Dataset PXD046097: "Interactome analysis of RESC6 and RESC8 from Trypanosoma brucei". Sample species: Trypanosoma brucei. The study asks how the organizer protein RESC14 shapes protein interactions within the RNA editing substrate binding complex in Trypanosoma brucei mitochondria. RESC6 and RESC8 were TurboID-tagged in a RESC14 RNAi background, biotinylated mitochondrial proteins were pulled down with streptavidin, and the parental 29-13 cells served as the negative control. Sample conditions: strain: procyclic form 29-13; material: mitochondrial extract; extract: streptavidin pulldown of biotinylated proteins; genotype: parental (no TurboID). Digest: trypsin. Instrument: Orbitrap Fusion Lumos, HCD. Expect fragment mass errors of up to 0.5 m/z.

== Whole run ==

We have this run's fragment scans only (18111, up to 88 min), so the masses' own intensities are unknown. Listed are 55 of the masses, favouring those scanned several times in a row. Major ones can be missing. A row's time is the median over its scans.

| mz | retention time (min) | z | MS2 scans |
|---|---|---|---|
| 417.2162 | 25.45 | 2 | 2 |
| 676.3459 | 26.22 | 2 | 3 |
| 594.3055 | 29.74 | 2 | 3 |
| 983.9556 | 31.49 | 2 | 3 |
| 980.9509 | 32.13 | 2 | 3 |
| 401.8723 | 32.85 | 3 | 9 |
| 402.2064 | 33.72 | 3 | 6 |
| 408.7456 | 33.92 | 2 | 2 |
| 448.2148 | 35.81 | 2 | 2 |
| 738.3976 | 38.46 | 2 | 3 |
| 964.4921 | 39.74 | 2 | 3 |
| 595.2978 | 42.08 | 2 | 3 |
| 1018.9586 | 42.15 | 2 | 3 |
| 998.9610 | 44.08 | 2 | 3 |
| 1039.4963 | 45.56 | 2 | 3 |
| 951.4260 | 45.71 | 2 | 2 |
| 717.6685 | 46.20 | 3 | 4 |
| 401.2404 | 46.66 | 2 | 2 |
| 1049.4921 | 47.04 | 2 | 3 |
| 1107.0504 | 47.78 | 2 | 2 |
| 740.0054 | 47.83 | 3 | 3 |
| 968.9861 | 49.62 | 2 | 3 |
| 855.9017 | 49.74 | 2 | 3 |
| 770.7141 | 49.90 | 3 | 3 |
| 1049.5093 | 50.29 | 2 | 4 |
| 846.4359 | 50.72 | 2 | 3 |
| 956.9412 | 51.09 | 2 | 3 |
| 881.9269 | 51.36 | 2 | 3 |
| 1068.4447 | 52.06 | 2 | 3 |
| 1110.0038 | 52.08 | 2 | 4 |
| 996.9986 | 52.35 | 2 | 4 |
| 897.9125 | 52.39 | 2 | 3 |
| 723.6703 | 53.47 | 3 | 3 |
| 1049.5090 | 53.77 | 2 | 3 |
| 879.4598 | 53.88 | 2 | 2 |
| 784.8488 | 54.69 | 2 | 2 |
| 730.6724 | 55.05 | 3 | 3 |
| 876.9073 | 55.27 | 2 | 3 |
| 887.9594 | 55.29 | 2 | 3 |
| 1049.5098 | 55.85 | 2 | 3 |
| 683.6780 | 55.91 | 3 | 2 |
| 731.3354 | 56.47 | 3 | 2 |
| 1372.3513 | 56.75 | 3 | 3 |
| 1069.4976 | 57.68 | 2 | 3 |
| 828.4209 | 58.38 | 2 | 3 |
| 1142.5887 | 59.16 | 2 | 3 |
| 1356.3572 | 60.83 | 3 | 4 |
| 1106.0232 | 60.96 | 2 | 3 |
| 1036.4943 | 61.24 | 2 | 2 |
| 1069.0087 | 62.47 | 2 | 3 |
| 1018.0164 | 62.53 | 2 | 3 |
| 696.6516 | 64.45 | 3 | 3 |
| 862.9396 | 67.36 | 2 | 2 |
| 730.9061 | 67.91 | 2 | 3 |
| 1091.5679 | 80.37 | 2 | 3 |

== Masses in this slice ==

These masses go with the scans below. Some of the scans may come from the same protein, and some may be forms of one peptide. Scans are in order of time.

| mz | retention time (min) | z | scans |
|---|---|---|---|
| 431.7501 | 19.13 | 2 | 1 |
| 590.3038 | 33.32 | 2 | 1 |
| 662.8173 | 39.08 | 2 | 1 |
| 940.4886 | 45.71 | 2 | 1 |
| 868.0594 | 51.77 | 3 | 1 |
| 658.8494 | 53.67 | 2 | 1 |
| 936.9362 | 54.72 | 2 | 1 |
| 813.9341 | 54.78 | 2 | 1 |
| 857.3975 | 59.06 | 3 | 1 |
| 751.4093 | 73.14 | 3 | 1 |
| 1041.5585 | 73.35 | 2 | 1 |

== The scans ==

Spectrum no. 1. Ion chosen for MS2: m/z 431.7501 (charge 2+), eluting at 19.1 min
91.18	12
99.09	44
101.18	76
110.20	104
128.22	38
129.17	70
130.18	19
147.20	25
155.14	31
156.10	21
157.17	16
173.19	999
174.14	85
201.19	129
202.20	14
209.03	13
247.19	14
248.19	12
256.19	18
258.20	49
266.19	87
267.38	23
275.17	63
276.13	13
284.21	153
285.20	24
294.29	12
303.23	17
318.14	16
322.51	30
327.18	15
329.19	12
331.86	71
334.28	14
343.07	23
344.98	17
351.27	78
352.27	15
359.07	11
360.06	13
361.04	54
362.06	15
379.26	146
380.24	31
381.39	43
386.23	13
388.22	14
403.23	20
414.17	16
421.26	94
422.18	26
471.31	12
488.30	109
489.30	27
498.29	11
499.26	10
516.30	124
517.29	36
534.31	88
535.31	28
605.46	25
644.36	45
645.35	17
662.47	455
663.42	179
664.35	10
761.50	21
Possible sequences: {"TVGALHHK": "firm"}
Ion assignments:
173.19 a2
662.47 y6
663.42 y6+i
284.21 y2
201.19 b2
516.30 y4-H2O
110.20 Imm-H
421.26 y3
534.31 y4
266.19 y2-H2O
331.86 y6(2+)
129.17 y1-H2O
258.20 b3
644.36 y6-H2O
381.39 y7(2+)
535.31 y4+i
422.18 y3+i
605.46 y5
147.20 y1
761.50 y7
403.23 y3-H2O

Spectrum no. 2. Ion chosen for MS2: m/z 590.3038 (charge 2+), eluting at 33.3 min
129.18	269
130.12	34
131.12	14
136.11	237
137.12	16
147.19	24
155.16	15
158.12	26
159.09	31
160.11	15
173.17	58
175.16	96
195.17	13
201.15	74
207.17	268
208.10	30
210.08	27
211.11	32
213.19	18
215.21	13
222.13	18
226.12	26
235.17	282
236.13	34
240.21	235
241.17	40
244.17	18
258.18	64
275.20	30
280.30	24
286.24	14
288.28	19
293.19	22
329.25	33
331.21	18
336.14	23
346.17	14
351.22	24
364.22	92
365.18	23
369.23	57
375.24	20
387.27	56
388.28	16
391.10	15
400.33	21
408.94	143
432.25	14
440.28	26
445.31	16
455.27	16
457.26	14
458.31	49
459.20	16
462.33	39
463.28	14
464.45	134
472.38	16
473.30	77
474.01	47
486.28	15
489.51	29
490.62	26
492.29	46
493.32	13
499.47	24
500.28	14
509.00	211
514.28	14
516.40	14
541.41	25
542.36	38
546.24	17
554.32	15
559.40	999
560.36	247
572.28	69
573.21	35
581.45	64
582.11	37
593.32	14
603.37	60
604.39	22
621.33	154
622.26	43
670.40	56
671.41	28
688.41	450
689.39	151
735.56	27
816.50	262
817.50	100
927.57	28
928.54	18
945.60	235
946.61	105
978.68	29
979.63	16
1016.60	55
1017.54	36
Possible sequences: {"YAEKEPSSLR": "firm"}
Ion assignments:
559.40 y5
688.41 y6
235.17 b2
207.17 a2
816.50 y7
560.36 y5+i
945.60 y8
509.00 y9(2+)
621.33 b5
689.39 y6+i
408.94 y7(2+)
946.61 y8+i
817.50 y7+i
175.16 y1
364.22 b3
473.30 y8(2+)
603.37 b5-H2O
670.40 y6-H2O
1016.60 y9
492.29 b4
622.26 b5+i
462.33 y4
542.36 y5-NH3
1017.54 y9+i
927.57 y8-H2O
158.12 y1-NH3
541.41 y5-H2O
280.30 y5(2+)
365.18 b3+i
463.28 y4+i
493.32 b4+i

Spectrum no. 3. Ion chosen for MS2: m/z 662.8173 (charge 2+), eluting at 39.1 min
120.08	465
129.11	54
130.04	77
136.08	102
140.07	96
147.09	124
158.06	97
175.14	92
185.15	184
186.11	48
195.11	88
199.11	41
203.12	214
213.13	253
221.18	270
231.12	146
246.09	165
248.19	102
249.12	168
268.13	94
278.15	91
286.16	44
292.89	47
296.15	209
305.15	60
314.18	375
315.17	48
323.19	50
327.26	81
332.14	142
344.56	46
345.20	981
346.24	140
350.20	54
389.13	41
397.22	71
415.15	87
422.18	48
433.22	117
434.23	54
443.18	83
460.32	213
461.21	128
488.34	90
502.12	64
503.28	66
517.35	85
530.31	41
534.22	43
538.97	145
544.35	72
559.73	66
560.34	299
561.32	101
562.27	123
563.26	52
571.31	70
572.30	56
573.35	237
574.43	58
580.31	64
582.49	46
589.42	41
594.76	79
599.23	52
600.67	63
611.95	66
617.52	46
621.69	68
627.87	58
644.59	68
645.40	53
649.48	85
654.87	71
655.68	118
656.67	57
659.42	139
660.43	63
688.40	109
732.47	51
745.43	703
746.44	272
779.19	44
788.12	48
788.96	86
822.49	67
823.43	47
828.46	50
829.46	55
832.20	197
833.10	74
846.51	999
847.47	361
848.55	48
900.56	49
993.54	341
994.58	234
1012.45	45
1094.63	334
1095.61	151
Possible sequences: {"ETTFTGDIDPTK": "firm"}
Ion assignments:
846.51 y8
345.20 y3
745.43 y7
120.08 Imm-F
314.18 b3-H2O
847.47 y8+i
993.54 y9
1094.63 y10
746.44 y7+i
213.13 b2-H2O
573.35 y5
994.58 y9+i
203.12 a2
460.32 y4
1095.61 y10+i
231.12 b2
332.14 b3
147.09 y1
562.27 b5-H2O
688.40 y6
248.19 y2
327.26 y3-H2O
130.04 y1-NH3
580.31 b5
574.43 y5+i
829.46 y8-NH3
129.11 y1-H2O
563.26 b5-H2O+i
828.46 y8-H2O

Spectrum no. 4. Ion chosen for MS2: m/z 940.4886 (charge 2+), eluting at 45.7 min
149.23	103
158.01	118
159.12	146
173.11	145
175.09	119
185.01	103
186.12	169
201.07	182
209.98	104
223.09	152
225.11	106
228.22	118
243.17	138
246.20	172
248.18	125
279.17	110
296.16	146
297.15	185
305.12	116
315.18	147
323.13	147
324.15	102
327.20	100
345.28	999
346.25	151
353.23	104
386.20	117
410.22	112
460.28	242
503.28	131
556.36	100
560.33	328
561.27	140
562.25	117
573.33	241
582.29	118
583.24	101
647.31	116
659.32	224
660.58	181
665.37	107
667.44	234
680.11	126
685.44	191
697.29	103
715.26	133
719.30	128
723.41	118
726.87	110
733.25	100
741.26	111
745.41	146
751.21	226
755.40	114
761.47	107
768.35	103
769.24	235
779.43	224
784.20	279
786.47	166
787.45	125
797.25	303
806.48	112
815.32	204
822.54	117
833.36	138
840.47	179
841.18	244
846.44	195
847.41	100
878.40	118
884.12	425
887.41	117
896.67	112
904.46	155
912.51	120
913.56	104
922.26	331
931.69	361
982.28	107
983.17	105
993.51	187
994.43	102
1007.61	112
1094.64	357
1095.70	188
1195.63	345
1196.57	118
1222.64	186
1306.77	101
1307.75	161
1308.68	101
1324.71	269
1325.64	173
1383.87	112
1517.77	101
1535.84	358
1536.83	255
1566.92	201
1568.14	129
Relative to scan 3, this peptide measures about 555.34 Da heavier. Shared peaks include that scan's y2, y3, y4, y5, y7, y8, y9 and y10. Shifted by that mass: that scan's b2 to 786.47 (b8 here).
Possible sequences: {"ISIGGKETTFTGDIDPTK": "firm"}
Ion assignments:
345.28 y3
884.12 y17(2+)
931.69 prec-H2O(2+)
1535.84 b15
1094.64 y10
1195.63 y11
1324.71 y12
1536.83 b15+i
460.28 y4
573.33 y5
667.44 b7-H2O
1566.92 y15
846.44 y8
685.44 b7
1095.70 y10+i
993.51 y9
201.07 b2
840.47 y16(2+)
1325.64 y12+i
786.47 b8
1307.75 b13
296.16 b3-H2O
745.41 y7
173.11 a2
248.18 y2
1196.57 y11+i
755.40 y14(2+)
410.22 b5-H2O
726.87 y13(2+)
353.23 b4-H2O
994.43 y9+i
1517.77 b15-H2O
1308.68 b13+i
556.36 b6
847.41 y8+i

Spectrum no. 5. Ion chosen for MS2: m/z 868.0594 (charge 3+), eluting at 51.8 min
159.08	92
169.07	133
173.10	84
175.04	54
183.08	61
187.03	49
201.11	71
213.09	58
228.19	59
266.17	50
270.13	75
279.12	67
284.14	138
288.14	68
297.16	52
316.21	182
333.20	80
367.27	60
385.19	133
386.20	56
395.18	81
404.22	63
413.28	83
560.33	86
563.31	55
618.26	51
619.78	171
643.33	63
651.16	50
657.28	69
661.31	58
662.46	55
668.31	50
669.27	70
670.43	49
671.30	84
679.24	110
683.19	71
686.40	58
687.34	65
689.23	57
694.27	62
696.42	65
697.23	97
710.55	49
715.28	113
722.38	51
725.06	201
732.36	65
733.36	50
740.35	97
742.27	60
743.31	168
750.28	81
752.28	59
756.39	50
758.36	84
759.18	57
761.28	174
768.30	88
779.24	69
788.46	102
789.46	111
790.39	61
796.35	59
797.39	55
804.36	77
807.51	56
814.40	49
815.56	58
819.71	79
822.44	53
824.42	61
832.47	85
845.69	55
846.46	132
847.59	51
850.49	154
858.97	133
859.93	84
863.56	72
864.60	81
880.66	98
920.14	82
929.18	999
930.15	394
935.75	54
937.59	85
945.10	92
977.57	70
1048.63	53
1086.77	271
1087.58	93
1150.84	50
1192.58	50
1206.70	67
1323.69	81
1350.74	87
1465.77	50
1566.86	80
Possible sequences: {"EATEPW(diox)PPELLDAADKEDQMER": "fair"}
Ion assignments:
929.18 y16(2+)
1086.77 y18(2+)
725.06 y18(3+)
619.78 y16(3+)
284.14 b3-H2O
789.46 y6-H2O
880.66 y15(2+)
173.10 a2
758.36 y13-H2O(2+)
920.14 y16-H2O(2+)
201.11 b2
404.22 y6(2+)
183.08 b2-H2O
661.31 y5-NH3
807.51 y6
563.31 y4
175.04 y1

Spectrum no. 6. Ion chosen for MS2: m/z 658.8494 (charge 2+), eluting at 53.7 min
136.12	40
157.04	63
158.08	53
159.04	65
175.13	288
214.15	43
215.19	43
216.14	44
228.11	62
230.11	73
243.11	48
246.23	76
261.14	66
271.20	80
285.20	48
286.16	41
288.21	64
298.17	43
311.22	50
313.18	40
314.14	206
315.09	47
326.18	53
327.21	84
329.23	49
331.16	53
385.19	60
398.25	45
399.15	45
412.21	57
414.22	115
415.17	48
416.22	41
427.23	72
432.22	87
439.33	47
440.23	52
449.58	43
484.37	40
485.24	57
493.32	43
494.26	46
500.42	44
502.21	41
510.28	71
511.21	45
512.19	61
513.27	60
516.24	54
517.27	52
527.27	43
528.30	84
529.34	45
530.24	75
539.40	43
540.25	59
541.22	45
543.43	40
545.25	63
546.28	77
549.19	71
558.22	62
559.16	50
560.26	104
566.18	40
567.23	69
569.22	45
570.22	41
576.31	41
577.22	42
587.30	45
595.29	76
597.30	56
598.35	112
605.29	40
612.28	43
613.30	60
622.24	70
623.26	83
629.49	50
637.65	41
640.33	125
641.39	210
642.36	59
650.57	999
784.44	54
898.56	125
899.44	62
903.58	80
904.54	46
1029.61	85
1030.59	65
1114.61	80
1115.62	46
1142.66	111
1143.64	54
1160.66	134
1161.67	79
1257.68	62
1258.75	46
Possible sequences: {"RGAEALWNMLR": "firm"}
Ion assignments:
175.13 y1
1160.66 y10
898.56 b8
414.22 b4
598.35 b6
1142.66 b10
1029.61 b9
271.20 y2-NH3
903.58 y7
1114.61 a10
1161.67 y10+i
1030.59 b9+i
288.21 y2
899.44 b8+i
485.24 b5
784.44 b7
285.20 b3
904.54 y7+i
214.15 b2

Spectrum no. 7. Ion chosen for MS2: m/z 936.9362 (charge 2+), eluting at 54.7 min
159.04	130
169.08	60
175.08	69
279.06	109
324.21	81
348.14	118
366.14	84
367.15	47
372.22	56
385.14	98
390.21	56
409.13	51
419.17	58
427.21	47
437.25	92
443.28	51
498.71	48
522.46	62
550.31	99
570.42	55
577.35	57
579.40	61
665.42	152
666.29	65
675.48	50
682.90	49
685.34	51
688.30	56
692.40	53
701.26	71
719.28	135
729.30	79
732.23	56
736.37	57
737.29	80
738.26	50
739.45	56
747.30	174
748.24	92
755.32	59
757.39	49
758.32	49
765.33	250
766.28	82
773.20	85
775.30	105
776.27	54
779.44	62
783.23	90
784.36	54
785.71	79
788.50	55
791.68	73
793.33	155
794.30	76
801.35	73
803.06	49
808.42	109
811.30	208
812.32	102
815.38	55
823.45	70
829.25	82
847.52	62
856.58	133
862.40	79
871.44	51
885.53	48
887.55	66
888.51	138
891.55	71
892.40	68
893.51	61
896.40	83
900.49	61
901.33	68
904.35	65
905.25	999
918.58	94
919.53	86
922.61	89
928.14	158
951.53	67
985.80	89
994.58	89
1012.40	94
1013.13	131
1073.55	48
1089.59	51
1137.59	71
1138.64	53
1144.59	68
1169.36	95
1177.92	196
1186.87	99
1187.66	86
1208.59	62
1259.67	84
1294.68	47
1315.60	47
Possible sequences: {"PPELLDAADKEDQM(ox)ER": "firm"}
Ion assignments:
928.14 prec-H2O(2+)
665.42 b6
888.51 y15(2+)
775.30 y13(2+)
550.31 b5
437.25 b4
922.61 b9
324.21 b3
1137.59 y9
823.45 y6
175.08 y1
951.53 y7
666.29 b6+i
904.35 b9-H2O
779.44 a8
1208.59 y10
522.46 a5
579.40 y4
419.17 b4-H2O
736.37 b7
1138.64 y9+i
1294.68 b12

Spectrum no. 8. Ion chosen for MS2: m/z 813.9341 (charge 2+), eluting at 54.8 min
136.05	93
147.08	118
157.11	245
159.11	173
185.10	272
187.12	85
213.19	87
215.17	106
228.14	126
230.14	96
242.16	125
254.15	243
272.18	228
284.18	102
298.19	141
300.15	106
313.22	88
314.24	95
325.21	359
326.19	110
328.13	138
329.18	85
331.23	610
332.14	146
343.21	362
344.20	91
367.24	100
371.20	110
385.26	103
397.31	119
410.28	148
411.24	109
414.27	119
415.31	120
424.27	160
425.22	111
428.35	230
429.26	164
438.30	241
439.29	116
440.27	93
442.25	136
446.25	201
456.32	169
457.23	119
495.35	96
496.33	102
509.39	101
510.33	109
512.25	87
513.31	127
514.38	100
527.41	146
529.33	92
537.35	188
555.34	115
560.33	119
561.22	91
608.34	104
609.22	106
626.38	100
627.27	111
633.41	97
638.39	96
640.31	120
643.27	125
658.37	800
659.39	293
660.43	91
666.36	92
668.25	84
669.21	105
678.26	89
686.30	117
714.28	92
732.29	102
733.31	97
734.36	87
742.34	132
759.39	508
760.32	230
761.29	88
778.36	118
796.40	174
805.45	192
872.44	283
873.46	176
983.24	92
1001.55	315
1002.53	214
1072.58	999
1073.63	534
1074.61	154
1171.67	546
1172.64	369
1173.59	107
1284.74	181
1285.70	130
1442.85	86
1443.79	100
Possible sequences: {"ALGTLVAEITPDDPSK": "firm"}
Ion assignments:
1072.58 y10
658.37 y6
331.23 y3
1171.67 y11
1073.63 y10+i
759.39 y7
1172.64 y11+i
343.21 b4
325.21 b4-H2O
1001.55 y9
659.39 y6+i
872.44 y8
185.10 b2
157.11 a2
438.30 b5-H2O
760.32 y7+i
428.35 a5
1002.53 y9+i
446.25 y4
537.35 b6-H2O
1284.74 y12
873.46 y8+i
456.32 b5
527.41 a6
742.34 y7-NH3
1285.70 y12+i
242.16 b3
640.31 y6-H2O
147.08 y1
555.34 b6
608.34 b7-H2O
626.38 b7
314.24 y3-NH3
313.22 y3-H2O
1442.85 y14

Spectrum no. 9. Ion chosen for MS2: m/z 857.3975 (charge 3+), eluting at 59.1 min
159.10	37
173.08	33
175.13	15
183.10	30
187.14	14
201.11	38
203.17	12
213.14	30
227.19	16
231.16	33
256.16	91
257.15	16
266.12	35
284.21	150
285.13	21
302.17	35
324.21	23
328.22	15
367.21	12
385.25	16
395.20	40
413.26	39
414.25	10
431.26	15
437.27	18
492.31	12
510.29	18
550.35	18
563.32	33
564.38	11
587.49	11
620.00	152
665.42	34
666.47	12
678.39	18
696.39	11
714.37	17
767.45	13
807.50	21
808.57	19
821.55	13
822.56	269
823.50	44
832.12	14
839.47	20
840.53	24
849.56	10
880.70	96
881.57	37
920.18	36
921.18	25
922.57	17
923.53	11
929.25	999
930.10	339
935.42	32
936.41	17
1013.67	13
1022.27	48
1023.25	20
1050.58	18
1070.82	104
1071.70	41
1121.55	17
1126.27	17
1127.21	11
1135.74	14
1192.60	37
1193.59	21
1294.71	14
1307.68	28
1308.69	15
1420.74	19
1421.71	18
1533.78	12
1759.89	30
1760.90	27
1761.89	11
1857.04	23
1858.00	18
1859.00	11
Possible sequences: {"EATEPWPPELLDAADKEDQMER": "firm"}
Ion assignments:
929.25 y16(2+)
620.00 y16(3+)
284.21 b3-H2O
1070.82 y18(2+)
880.70 y15(2+)
1022.27 y17(2+)
413.26 b4-H2O
201.11 b2
1192.60 y10
159.10 Imm-W
920.18 y16-H2O(2+)
302.17 b3
173.08 a2
563.32 y4
935.42 y7
1759.89 y15
183.10 b2-H2O
1307.68 y11
1760.90 y15+i
1857.04 y16
1193.59 y10+i
807.50 y6
1858.00 y16+i
936.41 y7+i
1308.69 y11+i
1533.78 y13
564.38 y4+i
414.25 b4-H2O+i

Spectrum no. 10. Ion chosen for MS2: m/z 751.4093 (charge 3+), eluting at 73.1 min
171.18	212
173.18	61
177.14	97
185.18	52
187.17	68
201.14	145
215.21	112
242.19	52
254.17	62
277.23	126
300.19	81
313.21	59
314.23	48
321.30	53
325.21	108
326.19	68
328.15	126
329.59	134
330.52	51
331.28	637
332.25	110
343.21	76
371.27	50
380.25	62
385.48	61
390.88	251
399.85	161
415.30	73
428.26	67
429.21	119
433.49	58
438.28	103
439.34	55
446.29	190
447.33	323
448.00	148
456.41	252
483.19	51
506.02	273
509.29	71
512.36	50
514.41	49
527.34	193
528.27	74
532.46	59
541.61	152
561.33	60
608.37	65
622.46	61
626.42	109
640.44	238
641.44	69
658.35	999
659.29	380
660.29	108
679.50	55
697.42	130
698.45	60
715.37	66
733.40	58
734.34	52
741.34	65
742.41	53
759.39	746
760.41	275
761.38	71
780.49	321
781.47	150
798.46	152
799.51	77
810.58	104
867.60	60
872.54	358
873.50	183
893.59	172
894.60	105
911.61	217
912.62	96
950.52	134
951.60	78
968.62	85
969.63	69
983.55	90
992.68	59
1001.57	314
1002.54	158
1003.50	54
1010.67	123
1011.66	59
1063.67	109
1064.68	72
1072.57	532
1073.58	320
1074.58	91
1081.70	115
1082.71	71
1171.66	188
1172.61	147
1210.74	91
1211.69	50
Against scan 8, the neutral mass is about 625.35 Da heavier. Recurring here: that scan's y3, y4, y6, y7, y8, y9, y10 and y11. Moved by the same mass: scan 8's b2 to 810.58 (b9 here), b3 to 867.60 (b10 here), b4 to 968.62 (b11 here), b5 to 1081.70 (b12 here).
Possible sequences: {"VAPGSTIALGTLVAEITPDDPSK": "firm"}
Ion assignments:
658.35 y6
759.39 y7
331.28 y3
1072.57 y10
659.29 y6+i
872.54 y8
1073.58 y10+i
1001.57 y9
760.41 y7+i
640.44 y6-H2O
171.18 b2
446.29 y4
1171.66 y11
873.50 y8+i
1002.54 y9+i
541.61 b12(2+)
1172.61 y11+i
697.42 b8
429.21 y4-NH3
1081.70 b12
626.42 b7
1063.67 b12-H2O
325.21 b4
810.58 b9
983.55 y9-H2O
968.62 b11
1064.68 b12-H2O+i
1082.71 b12+i
641.44 y6-H2O+i
428.26 y4-H2O
608.37 b7-H2O
380.25 y7(2+)
561.33 y5
867.60 b10
698.45 b8+i
313.21 y3-H2O
679.50 b8-H2O

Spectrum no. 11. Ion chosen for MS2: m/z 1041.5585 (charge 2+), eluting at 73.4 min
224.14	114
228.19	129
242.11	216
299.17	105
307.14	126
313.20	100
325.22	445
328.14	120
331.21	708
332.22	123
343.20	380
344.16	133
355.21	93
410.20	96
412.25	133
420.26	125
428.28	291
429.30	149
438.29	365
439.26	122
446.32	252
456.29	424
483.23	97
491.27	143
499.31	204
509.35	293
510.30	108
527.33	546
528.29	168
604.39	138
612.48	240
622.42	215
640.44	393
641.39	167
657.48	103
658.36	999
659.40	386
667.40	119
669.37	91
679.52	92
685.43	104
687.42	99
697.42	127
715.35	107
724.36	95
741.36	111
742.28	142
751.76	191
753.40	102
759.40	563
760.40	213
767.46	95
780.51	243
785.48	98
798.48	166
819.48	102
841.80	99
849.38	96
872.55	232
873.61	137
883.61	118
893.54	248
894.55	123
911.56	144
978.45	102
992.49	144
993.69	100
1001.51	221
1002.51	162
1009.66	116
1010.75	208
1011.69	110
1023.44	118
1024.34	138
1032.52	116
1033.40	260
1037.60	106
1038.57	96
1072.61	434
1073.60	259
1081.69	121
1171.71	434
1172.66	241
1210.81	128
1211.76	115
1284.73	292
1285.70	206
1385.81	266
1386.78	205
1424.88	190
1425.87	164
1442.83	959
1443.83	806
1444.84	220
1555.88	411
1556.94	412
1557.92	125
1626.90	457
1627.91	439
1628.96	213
Against scan 10, the neutral mass is about 170.10 Da lighter. Recurring here: scan 10's y3, y4, y6, y7, y8, y9, y10 and y11. Moved by the same mass: that scan's b7 to 456.29 (b5 here), b8 to 527.33 (b6 here), b9 to 640.44 (b7 here), b10 to 697.42 (b8 here), b11 to 798.48 (b9 here).
Possible sequences: {"PGSTIALGTLVAEITPDDPSK": "firm"}
Ion assignments:
658.36 y6
1442.83 y14
1443.83 y14+i
331.21 y3
759.40 y7
527.33 b6
1626.90 y16
325.22 b4-H2O
1627.91 y16+i
1072.61 y10
1171.71 y11
456.29 b5
1556.94 y15+i
1555.88 y15
640.44 b7
659.40 y6+i
343.20 b4
438.29 b5-H2O
509.35 b6-H2O
1284.73 y12
428.28 a5 or y4-H2O
1385.81 y13
1073.60 y10+i
446.32 y4
893.54 b10-H2O
780.51 b9-H2O
1172.66 y11+i
612.48 a7
872.55 y8
1001.51 y9
242.11 b3
622.42 b7-H2O
760.40 y7+i
1010.75 b11
1285.70 y12+i
1386.78 y13+i
499.31 a6
1424.88 b15
528.29 b6+i
641.39 b7+i
798.48 b9
1425.87 b15+i
1002.51 y9+i
911.56 b10
873.61 y8+i
1210.81 b13
697.42 b8
894.55 b10-H2O+i
439.26 b5-H2O+i
1081.69 b12
883.61 a10
1032.52 prec-H2O(2+)
1211.76 b13+i
224.14 b3-H2O
741.36 y7-H2O
1011.69 b11+i
510.30 b6-H2O+i
313.20 y3-H2O
679.52 b8-H2O
669.37 a8

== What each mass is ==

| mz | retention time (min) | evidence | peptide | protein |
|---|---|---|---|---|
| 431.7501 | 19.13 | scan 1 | TVGALHHK | Tb08.10K10.720 |
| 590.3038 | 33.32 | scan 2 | YAEKEPSSLR | Tb08.10K10.720 |
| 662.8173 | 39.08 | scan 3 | ETTFTGDIDPTK | Tb08.10K10.720 |
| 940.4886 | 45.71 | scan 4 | ISIGGKETTFTGDIDPTK | Tb08.10K10.720 |
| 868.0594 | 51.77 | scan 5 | EATEPW(diox)PPELLDAADKEDQMER (uncertain) | Tb08.10K10.720, if the peptide is right |
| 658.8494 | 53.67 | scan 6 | RGAEALWNMLR | Tb08.10K10.720 |
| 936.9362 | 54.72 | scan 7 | PPELLDAADKEDQM(ox)ER | Tb08.10K10.720 |
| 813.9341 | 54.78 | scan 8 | ALGTLVAEITPDDPSK | Tb08.10K10.720 |
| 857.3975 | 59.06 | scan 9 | EATEPWPPELLDAADKEDQMER | Tb08.10K10.720 |
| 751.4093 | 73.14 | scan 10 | VAPGSTIALGTLVAEITPDDPSK | Tb08.10K10.720 |
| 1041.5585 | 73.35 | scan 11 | PGSTIALGTLVAEITPDDPSK | Tb08.10K10.720 |

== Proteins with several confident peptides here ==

- Scans 1, 2, 3, 4, 6, 7, 8, 9, 10 and 11: 10 peptides of Acetyl-CoA carboxylase, putative (Tb08.10K10.720, Q57YR7). These scans cover residues 637-664, 706-736, 742-763 and 772-782 of its 2181 residues. Scan 5 may belong here too.